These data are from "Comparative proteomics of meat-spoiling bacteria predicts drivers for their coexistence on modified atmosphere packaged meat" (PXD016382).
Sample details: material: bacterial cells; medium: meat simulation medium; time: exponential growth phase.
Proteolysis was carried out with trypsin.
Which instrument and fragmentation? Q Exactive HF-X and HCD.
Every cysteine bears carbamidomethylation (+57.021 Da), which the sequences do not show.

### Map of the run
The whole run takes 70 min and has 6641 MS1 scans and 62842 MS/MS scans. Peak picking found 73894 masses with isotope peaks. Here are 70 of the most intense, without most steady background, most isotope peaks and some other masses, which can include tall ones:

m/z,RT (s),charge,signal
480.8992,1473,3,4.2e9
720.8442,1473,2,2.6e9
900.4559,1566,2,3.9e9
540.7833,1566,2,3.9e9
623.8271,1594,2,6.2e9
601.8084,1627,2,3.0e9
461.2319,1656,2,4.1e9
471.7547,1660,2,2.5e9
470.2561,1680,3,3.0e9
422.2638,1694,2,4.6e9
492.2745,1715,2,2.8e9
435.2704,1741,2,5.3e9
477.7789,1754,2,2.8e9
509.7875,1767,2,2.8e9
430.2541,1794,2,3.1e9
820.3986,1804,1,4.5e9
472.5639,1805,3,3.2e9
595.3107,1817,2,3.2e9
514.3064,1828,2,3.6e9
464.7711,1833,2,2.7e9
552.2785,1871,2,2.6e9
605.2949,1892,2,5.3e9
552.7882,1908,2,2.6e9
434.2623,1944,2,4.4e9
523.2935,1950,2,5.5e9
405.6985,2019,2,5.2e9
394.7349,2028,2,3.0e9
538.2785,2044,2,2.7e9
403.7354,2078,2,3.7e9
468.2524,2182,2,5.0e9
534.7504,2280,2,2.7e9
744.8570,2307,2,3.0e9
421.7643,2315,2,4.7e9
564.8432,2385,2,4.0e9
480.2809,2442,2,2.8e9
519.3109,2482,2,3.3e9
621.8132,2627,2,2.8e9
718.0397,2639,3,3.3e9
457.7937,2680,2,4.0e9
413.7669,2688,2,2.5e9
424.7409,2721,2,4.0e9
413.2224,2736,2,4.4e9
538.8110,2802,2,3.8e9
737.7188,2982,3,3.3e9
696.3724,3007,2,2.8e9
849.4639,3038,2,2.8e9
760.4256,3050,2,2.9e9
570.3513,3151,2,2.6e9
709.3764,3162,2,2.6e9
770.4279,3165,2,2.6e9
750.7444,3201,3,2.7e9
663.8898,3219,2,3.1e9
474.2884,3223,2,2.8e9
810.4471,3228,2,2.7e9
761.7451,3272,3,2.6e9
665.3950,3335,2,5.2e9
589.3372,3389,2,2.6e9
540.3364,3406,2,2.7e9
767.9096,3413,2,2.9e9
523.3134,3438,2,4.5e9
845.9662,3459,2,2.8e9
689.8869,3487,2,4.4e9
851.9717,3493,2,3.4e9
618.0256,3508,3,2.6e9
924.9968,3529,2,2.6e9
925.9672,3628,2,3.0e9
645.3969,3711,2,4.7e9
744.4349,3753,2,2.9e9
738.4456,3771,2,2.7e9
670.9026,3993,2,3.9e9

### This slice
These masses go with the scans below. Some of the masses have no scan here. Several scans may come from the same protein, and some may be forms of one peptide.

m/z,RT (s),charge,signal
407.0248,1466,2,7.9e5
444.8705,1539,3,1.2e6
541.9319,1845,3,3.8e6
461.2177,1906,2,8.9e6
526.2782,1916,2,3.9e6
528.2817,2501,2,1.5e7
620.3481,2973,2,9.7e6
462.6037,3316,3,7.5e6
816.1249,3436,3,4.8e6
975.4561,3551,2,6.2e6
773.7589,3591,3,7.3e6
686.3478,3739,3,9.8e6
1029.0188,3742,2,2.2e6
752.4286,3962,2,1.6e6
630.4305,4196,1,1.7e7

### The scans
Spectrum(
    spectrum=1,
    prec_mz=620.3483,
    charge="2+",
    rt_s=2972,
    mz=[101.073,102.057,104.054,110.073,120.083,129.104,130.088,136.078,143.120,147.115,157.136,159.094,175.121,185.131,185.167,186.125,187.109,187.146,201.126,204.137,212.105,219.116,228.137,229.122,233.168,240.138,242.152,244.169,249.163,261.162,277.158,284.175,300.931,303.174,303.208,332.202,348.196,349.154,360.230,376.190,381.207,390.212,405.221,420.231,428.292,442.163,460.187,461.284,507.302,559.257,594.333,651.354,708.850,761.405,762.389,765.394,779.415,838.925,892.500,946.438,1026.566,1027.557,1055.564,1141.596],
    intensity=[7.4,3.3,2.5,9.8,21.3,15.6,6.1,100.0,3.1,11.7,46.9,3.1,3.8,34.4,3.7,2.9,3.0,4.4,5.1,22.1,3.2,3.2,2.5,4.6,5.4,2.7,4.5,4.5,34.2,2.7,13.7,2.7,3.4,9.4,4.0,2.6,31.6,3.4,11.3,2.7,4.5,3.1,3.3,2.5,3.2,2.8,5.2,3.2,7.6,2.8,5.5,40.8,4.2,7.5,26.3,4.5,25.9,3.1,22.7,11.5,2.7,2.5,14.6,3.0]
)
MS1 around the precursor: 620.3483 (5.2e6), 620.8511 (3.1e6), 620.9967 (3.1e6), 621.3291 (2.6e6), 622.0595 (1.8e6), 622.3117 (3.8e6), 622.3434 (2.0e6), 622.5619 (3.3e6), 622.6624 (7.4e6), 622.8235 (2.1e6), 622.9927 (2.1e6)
Leading candidate: ALYLQGSFGVGK 0.99
Source protein: Primosomal protein DnaI (dnaI, A0AAW9JTC8)
Interpreted peaks:
y1	147.115
y2	204.137
y3	303.208
y4	360.230
y5	507.302
y6	594.333
y7	651.354
y8	779.415
y8++	390.212
y9	892.500
y10	1055.564
b2	185.131
b3	348.196
b4	461.284
y1-H2O	129.104
y1-NH3	130.088
y2-H2O	186.125
y2-NH3	187.109
y8-H2O	761.405
y8-NH3	762.389
y8-H2O++	381.207
a2	157.136
LQ internal	242.152
LY-CO internal	249.163
LY internal	277.158
GSFG internal	349.154
YLQ internal	405.221
immonium Q	101.073
immonium F	120.083
immonium Y	136.078

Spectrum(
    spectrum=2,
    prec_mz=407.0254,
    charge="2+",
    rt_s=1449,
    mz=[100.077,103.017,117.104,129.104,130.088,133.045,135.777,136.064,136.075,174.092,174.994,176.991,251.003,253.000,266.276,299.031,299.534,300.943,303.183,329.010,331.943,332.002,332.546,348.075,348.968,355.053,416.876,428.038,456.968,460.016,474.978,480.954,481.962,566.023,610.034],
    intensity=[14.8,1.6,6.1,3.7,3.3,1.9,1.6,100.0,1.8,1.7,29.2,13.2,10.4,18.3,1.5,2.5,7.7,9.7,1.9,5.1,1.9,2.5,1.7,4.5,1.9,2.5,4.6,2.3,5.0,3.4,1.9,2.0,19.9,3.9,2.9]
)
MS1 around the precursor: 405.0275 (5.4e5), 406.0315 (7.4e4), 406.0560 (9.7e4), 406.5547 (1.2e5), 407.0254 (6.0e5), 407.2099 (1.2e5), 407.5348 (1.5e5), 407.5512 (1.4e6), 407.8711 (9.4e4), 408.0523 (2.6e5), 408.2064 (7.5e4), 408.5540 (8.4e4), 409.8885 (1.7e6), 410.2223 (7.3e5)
Leading candidate: unknown

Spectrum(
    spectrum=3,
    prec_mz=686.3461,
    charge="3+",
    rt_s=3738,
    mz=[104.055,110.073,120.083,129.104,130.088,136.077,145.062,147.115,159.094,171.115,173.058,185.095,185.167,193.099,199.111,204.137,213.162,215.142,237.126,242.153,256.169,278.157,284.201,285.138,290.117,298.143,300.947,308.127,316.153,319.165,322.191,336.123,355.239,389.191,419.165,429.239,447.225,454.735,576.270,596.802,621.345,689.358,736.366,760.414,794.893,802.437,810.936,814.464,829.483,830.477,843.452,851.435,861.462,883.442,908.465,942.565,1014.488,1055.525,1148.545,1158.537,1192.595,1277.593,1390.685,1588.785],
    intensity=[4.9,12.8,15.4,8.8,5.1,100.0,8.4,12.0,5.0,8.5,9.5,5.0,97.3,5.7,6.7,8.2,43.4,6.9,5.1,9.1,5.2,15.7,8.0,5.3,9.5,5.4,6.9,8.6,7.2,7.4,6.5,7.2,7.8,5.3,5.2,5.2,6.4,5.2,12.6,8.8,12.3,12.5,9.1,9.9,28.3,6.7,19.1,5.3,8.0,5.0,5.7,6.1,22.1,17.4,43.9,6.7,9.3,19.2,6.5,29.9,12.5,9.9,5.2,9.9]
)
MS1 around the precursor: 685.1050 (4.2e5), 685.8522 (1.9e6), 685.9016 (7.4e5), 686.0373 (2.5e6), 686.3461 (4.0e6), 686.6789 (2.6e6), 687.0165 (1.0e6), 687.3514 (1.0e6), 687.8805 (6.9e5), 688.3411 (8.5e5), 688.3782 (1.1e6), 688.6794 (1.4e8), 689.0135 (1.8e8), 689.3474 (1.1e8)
Leading candidate: N(deam)GYTTTLLHFPSFAVEMK 0.95
Source protein: Primosomal protein DnaI (dnaI, A0AAW9JTC8)
Interpreted peaks:
y1	147.115
y2	278.157
y8	908.465
y8++	454.735
y10	1192.595
y10++	596.802
y13++	760.414
y14++	810.936
y15++	861.462
b2	173.058
b3	336.123
y1-H2O	129.104
y1-NH3	130.088
y3-H2O	389.191
b4-H2O	419.165
a2	145.062
a3	308.127
AV internal	171.115
PS internal	185.095
TL internal	215.142
HF internal	285.138
immonium M	104.055
immonium H	110.073
immonium F	120.083
immonium Y	136.077

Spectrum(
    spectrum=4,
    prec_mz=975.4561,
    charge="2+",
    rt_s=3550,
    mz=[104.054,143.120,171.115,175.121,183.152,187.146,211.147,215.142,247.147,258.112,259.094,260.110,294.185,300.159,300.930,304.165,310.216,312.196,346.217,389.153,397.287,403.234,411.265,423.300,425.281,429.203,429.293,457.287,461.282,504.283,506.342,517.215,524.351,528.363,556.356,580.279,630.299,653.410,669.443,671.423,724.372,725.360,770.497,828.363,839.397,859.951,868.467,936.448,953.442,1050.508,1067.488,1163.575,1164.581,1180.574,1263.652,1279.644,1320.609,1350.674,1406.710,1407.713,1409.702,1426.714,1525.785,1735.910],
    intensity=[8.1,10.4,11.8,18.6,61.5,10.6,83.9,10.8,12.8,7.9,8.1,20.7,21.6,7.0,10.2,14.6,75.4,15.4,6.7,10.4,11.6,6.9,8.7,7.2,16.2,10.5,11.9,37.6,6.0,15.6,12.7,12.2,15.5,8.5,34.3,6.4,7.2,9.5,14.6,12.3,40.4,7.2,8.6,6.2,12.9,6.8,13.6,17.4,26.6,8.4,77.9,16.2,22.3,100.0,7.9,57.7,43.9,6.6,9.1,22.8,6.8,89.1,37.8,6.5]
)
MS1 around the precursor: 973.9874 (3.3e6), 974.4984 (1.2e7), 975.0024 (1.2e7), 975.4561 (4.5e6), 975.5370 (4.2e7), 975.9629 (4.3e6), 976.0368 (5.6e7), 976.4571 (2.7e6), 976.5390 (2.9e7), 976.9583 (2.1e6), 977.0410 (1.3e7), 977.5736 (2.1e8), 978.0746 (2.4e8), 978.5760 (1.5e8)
Leading candidate: MQEQLPTFFSSNFDMK 0.90
Source protein: Primosomal protein DnaI (dnaI, A0AAW9JTC8)
Interpreted peaks:
y7	828.363
y11	1320.609
b2	260.110
b3	389.153
b4	517.215
b5	630.299
immonium M	104.054
Probable co-eluting peptide: LTPIVFVINNDGYTVER [z=2] - y1 175.121, b2 215.142, y2 304.165, b3 312.196, y3 403.234, b4 425.281, y4 504.283, b5 524.351, b6 671.423, y6 724.372, y7 839.397, y8 953.442, y9 1067.488, y10 1180.574, y11 1279.644, y12 1426.714, y13 1525.785

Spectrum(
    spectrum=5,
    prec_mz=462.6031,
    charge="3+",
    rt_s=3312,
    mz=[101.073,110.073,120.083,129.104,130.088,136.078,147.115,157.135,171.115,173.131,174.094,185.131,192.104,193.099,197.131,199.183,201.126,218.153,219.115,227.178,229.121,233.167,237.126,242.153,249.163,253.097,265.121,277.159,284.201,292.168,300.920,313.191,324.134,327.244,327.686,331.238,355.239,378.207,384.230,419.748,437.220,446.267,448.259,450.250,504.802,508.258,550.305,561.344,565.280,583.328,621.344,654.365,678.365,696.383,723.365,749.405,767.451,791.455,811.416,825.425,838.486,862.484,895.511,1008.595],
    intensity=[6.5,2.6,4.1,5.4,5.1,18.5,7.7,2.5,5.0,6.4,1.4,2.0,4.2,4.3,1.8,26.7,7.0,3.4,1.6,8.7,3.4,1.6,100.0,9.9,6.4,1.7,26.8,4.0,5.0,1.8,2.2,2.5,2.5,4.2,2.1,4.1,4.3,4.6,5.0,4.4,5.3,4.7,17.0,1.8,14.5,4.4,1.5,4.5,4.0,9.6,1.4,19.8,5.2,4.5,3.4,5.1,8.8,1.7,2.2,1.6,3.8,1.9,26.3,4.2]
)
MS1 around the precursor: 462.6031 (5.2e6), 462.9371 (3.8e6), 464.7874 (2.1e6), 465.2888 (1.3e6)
Leading candidate: TYLLGAIAHDLAK 0.99
Source protein: Primosomal protein DnaI (dnaI, A0AAW9JTC8)
Interpreted peaks:
y1	147.115
y2	218.153
y3	331.238
y4	446.267
y5	583.328
y5++	292.168
y6	654.365
y6++	327.686
y7	767.451
y7++	384.230
y8	838.486
y8++	419.748
y9	895.511
y9++	448.259
y10	1008.595
y10++	504.802
y11++	561.344
b2	265.121
b3	378.207
y1-H2O	129.104
y1-NH3	130.088
y2-NH3	201.126
a2	237.126
AI-CO internal	157.135
LG internal	171.115
AI internal	185.131
LL-CO internal	199.183
LL internal	227.178
DL internal	229.121
LGA internal	242.153
YL-CO internal	249.163
HD internal	253.097
YL internal	277.159
LLG internal	284.201
GAIA internal	313.191
AHD internal	324.134
LLGA internal	355.239
IAHD internal	437.220
immonium H	110.073
immonium Y	136.078

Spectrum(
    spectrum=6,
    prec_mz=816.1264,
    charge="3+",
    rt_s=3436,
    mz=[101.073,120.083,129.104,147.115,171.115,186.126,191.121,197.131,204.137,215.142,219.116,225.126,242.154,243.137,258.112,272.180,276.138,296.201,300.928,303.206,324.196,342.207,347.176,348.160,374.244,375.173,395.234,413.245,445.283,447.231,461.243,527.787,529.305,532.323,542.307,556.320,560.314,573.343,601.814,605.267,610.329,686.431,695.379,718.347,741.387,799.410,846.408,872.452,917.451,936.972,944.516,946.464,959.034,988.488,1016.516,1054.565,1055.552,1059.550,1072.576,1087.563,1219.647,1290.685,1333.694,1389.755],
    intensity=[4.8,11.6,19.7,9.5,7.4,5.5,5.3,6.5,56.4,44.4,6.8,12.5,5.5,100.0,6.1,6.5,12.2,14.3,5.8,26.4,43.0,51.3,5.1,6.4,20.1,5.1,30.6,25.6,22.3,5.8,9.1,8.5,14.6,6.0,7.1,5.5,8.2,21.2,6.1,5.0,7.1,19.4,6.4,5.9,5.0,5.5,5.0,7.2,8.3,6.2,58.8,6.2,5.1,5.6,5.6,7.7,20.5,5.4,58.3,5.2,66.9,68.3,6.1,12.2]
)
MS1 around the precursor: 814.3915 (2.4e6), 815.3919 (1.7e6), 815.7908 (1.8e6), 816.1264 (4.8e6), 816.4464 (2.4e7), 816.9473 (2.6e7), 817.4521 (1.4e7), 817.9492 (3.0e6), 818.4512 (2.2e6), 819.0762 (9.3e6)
Leading candidate: not identified

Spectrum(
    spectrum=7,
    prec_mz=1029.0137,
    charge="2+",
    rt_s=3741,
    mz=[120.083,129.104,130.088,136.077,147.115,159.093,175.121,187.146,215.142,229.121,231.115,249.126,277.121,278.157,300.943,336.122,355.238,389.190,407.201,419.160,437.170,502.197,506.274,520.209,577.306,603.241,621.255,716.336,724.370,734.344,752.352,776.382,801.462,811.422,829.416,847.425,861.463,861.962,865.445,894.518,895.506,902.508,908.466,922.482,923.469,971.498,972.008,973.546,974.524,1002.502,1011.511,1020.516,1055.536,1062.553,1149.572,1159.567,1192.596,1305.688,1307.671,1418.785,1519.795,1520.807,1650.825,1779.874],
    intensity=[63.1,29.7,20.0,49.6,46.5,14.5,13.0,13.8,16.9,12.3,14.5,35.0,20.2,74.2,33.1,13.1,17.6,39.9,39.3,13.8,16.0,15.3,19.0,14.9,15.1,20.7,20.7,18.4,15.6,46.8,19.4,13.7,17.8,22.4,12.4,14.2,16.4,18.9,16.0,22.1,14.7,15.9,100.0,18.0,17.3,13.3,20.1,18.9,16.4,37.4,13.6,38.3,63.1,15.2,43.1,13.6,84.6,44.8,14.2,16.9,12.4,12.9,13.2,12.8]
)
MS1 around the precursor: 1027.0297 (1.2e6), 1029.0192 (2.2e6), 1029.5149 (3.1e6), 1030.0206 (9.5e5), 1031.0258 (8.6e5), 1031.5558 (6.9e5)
Same neutral mass as scan 3, at another charge and at about the same time. Recurring here: that scan's b3, y1, y2, y8, y10 and y15++.
Leading candidate: N(deam)GYTTTLLHFPSFAVEMK 0.99
Source protein: Primosomal protein DnaI (dnaI, A0AAW9JTC8)
Interpreted peaks:
y1	147.115
y2	278.157
y3	407.201
y4	506.274
y5	577.306
y6	724.370
y7	811.422
y8	908.466
y9	1055.536
y10	1192.596
y11	1305.688
y12	1418.785
y13	1519.795
y15++	861.463
y17++	971.498
b3	336.122
b4	437.170
b7	752.352
b8	865.445
b9	1002.502
b10	1149.572
b14++	776.382
b15	1650.825
b16	1779.874
y1-H2O	129.104
y1-NH3	130.088
y3-H2O	389.190
b4-H2O	419.160
b5-H2O	520.209
b6-H2O	621.255
b7-H2O	734.344
b8-H2O	847.425
parent-NH3++	1020.516
TL-CO internal	187.146
TL internal	215.142
VE internal	229.121
immonium F	120.083
immonium Y	136.077
y15++ 13C	861.962
y17++ 13C	972.008
y13 13C	1520.807

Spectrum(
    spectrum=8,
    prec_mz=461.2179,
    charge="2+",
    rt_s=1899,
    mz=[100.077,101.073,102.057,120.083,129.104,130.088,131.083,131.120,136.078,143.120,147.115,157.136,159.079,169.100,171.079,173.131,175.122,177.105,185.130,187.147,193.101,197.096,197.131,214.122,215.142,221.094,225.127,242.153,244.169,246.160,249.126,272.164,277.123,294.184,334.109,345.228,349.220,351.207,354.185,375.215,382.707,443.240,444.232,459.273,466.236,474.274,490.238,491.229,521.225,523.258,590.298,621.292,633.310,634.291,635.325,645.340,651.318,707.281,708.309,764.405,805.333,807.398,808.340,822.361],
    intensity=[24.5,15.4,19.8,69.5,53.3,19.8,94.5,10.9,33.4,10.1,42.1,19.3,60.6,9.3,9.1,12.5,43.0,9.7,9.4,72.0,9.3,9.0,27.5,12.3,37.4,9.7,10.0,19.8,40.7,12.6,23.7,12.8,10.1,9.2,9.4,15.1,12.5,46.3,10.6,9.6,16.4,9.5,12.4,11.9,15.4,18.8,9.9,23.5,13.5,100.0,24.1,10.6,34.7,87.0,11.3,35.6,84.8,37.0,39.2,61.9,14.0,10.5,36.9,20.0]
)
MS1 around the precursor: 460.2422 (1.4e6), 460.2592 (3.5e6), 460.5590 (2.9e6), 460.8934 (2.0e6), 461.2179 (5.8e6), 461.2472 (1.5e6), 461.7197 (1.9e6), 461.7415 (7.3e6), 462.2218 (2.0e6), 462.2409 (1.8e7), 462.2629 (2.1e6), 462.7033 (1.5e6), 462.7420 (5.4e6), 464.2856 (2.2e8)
Leading candidate: VNSMDMPK 0.90
Source protein: Primosomal protein DnaI (dnaI, A0AAW9JTC8)
Interpreted peaks:
y1	147.115
y2	244.169
y3	375.215
y4	490.238
y6	708.309
y7	822.361
b2	214.122
y1-H2O	129.104
y1-NH3	130.088
y7-NH3	805.333
b2-NH3	197.096

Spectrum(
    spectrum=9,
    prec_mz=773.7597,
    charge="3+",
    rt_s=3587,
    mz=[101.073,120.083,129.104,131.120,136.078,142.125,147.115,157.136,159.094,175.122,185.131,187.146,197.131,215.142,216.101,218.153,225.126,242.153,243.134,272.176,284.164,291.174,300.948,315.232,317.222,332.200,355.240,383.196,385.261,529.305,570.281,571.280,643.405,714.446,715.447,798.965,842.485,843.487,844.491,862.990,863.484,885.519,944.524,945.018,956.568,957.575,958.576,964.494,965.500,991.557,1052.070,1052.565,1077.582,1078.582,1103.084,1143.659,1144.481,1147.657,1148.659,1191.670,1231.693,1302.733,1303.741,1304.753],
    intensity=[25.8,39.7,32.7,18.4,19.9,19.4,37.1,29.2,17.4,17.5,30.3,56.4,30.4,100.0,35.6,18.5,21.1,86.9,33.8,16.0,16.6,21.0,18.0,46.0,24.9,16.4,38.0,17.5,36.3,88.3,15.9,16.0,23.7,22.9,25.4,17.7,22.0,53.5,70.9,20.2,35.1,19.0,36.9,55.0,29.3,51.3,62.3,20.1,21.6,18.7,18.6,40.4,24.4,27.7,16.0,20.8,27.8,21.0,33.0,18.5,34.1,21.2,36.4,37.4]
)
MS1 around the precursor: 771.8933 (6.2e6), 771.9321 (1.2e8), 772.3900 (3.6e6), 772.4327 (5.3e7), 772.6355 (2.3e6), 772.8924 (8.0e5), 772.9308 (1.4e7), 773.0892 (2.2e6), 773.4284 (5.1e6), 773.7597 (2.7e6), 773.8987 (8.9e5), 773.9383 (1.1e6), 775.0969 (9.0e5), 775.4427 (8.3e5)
Leading candidate: LTSQYEQLIQEVLKDPDVAK isolated at M+2 0.65; or LTSQYEQ(deam)LIQEVLKDPDVAK isolated at M+1 0.10; or LTSQYEQLIQ(deam)EVLKDPDVAK isolated at M+1 0.10; or none of these 0.15
Deamidation and a 13C precursor both add about 1 Da.
Source protein: Primosomal protein DnaI (dnaI, A0AAW9JTC8)
Interpreted peaks for the leading candidate:
y1	147.115
y2	218.153
y3	317.222
y5	529.305
y8	885.519
y15++	862.990
y16++	944.524
y18++	1052.070
b2	215.142
y1-H2O	129.104
b2-H2O	197.131
b3-H2O	284.164
b19-NH3++	1077.582
a2	187.146
QLI internal	355.240
PDVA internal	383.196
immonium Q	101.073
immonium Y	136.078
y16++ 13C	945.018
y18++ 13C	1052.565

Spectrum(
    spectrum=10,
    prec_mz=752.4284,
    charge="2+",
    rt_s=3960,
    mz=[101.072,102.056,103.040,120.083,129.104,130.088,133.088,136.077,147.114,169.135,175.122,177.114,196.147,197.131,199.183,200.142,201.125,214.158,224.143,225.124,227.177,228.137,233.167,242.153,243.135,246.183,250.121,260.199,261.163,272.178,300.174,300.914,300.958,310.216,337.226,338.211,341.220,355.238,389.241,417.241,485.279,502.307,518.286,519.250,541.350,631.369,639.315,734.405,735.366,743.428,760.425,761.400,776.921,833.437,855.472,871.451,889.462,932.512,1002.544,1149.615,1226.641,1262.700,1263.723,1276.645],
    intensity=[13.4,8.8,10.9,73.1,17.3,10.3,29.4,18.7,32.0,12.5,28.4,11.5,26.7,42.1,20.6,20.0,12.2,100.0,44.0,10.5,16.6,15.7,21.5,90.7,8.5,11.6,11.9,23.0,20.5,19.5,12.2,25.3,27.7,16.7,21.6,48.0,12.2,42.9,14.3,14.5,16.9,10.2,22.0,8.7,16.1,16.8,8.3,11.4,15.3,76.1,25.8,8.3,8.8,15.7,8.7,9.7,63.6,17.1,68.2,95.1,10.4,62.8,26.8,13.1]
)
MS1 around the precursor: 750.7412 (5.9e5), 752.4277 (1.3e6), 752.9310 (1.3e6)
Leading candidate: QLIFLEEIEELK 0.99
Source protein: DUF2157 domain-containing protein (RAK27_07160, A0AAW9K1X6)
Interpreted peaks:
y1	147.114
y2	260.199
y3	389.241
y4	518.286
y5	631.369
y7	889.462
y8	1002.544
y9	1149.615
y10	1262.700
b2	242.153
b3	355.238
b4	502.307
y1-H2O	129.104
y1-NH3	130.088
y7-H2O	871.451
b2-H2O	224.143
b2-NH3	225.124
b3-H2O	337.226
b3-NH3	338.211
b4-NH3	485.279
b7-H2O	855.472
b10-H2O	1226.641
a1	101.072
a2	214.158
parent-H2O++	743.428
LI-CO internal	199.183
LI internal	227.177
IF-CO internal	233.167
LE internal	243.135
IF internal	261.163
FLEE internal	519.250
immonium E	102.056
immonium F	120.083

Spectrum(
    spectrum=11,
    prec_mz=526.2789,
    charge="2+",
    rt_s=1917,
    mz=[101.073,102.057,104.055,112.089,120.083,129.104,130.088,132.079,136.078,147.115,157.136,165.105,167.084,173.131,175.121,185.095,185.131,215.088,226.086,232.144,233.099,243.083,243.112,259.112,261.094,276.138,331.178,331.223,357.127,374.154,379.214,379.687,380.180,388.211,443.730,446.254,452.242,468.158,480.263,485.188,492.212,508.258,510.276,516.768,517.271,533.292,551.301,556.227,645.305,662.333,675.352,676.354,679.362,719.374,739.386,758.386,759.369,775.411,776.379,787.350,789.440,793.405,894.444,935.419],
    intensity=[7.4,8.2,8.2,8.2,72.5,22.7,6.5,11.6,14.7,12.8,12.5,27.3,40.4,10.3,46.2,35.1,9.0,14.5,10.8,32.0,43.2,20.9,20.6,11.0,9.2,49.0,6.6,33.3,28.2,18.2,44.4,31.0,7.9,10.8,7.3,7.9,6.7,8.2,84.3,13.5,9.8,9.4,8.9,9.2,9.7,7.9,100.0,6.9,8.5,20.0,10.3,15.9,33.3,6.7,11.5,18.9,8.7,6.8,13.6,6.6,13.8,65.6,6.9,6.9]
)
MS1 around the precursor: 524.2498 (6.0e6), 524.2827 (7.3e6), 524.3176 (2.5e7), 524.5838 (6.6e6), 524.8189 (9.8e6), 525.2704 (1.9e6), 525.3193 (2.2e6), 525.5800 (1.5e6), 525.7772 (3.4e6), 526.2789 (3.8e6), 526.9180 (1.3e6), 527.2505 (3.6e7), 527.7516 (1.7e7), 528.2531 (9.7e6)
Leading candidate: FQLTDDRR isolated at M+1 0.99
Source protein: Primosomal protein DnaI (dnaI, A0AAW9JTC8)
Interpreted peaks:
y1	175.121
y2	331.223
y3	446.254
y5	662.333
y6	775.411
y6++	388.211
y7++	452.242
b2	276.138
y5-NH3	645.305
y6-NH3	758.386
y7-NH3++	443.730
b2-NH3	259.112
parent-H2O++	516.768
immonium Q	101.073
immonium R-NH3	112.089
immonium F	120.083
parent-H2O++ 13C	517.271

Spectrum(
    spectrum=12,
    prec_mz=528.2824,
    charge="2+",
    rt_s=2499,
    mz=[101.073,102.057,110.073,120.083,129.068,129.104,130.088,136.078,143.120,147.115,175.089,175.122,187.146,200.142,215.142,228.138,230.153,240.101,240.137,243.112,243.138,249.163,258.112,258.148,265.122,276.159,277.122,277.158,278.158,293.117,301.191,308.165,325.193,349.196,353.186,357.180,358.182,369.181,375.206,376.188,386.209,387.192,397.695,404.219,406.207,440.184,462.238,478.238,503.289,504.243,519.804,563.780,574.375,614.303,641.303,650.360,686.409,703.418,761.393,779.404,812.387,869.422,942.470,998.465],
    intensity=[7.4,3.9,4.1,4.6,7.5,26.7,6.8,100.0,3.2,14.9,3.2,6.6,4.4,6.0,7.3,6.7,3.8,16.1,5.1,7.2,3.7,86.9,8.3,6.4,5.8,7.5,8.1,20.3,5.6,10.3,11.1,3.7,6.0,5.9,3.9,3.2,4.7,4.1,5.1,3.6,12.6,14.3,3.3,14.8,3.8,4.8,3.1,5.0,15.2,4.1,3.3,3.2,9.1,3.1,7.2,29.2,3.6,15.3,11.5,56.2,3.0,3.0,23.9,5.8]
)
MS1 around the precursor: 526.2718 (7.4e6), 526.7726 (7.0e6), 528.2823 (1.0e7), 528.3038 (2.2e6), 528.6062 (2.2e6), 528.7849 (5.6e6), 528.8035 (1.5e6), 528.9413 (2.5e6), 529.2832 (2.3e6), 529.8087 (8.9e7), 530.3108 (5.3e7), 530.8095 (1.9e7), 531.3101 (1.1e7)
Leading candidate: LYEFVQEK 0.99
Source protein: Primosomal protein DnaI (dnaI, A0AAW9JTC8)
Interpreted peaks:
y1	147.115
y2	276.159
y3	404.219
y4	503.289
y5	650.360
y6	779.404
y7	942.470
b2	277.158
b3	406.207
y1-H2O	129.104
y1-NH3	130.088
y2-H2O	258.148
y3-H2O	386.209
y3-NH3	387.192
y6-H2O	761.393
a2	249.163
VQ-CO internal	200.142
VQ internal	228.138
QE-H2O internal	240.101
QE internal	258.112
YE-CO internal	265.122
EF internal	277.122
YE internal	293.117
VQE internal	357.180
FVQ internal	375.206
YEF internal	440.184
immonium Q	101.073
immonium E	102.057
immonium F	120.083
immonium Y	136.078
Probable co-eluting peptide: AGNITKEDLYEAMK [z=3] - b2 129.068, b3 243.112, y2 278.158, y3 349.196, y4 478.238, y5 641.303, y7 869.422, y8 998.465

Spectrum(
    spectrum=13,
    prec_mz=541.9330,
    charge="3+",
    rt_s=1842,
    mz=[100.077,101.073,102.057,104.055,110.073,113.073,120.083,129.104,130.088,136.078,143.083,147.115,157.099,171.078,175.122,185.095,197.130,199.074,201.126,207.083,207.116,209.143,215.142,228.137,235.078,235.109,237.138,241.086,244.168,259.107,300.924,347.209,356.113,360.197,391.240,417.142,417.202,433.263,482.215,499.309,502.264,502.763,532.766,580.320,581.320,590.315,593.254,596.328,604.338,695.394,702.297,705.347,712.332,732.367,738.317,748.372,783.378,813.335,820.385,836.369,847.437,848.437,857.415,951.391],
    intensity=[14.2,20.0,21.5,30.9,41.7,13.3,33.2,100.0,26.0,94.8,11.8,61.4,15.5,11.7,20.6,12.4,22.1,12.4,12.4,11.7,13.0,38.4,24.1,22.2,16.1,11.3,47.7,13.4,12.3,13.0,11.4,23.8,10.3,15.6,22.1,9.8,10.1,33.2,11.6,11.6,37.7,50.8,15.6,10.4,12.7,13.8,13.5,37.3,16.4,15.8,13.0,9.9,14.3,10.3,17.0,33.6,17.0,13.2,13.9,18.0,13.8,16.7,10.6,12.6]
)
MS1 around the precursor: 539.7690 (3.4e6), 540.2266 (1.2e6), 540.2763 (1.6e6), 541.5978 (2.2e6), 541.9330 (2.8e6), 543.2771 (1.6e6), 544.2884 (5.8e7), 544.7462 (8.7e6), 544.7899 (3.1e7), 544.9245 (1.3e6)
Leading candidate: not identified

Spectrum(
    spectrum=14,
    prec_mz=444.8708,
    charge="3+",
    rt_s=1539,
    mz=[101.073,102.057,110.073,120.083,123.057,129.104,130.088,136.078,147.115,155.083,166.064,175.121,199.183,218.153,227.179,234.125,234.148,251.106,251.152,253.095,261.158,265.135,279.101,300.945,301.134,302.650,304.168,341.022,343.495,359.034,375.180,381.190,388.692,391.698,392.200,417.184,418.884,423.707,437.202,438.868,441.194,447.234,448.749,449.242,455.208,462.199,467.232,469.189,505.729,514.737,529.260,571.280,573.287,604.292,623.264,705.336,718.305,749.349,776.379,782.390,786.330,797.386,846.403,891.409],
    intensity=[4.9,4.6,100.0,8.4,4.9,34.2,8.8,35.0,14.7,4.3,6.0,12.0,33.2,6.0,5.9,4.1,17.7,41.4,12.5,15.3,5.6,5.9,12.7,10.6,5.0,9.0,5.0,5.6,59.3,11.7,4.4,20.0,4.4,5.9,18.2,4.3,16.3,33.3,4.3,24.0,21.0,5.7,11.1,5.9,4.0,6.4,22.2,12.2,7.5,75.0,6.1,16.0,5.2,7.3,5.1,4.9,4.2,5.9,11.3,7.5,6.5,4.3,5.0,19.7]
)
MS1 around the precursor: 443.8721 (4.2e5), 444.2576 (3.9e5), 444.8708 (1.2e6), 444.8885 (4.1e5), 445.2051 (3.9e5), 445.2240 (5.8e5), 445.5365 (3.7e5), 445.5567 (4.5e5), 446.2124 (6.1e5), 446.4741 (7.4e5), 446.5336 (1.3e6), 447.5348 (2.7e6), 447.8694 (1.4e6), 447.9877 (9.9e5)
Leading candidate: EGYHPGYHMNK 0.99
Source protein: MmcQ/YjbR family DNA-binding protein (RAK27_10965, A0AAW9JZY4)
Interpreted peaks:
y1	147.115
y2	261.158
y3	392.200
y4	529.260
y4++	265.135
y6	749.349
y6++	375.180
y7	846.403
y7++	423.707
y1-H2O	129.104
y1-NH3	130.088
b4-H2O	469.189
b6-H2O	623.264
b7-H2O	786.330
b8-H2O++	462.199
a1	102.057
parent-H2O+++	438.868
GYHP internal	455.208
immonium H	110.073
immonium Y	136.078

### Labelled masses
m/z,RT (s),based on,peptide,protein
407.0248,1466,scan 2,no label,-
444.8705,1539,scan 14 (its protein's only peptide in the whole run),EGYHPGYHMNK,MmcQ/YjbR family DNA-binding protein (A0AAW9JZY4) (rests on one peptide)
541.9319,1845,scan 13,no label,-
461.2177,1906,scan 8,VNSMDMPK,dnaI
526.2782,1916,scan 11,FQLTDDRR isolated at M+1,dnaI
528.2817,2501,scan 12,LYEFVQEK,dnaI
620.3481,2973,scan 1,ALYLQGSFGVGK,dnaI
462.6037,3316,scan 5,TYLLGAIAHDLAK,dnaI
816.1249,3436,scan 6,no label,-
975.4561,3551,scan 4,MQEQLPTFFSSNFDMK,dnaI
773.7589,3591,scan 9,LTSQYEQLIQEVLKDPDVAK isolated at M+2 (uncertain),dnaI
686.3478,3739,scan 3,N(deam)GYTTTLLHFPSFAVEMK,dnaI
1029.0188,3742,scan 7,N(deam)GYTTTLLHFPSFAVEMK,dnaI
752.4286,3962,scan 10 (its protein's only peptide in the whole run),QLIFLEEIEELK,DUF2157 domain-containing protein (A0AAW9K1X6) (rests on one peptide)
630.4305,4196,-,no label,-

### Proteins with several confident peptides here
- Scans 1, 3, 4, 5, 7, 8, 9, 11 and 12: 8 peptides of Primosomal protein DnaI (dnaI, A0AAW9JTC8). These scans cover residues 17-36, 57-64, 112-119, 129-136, 159-201 and 249-264 of its 308 residues.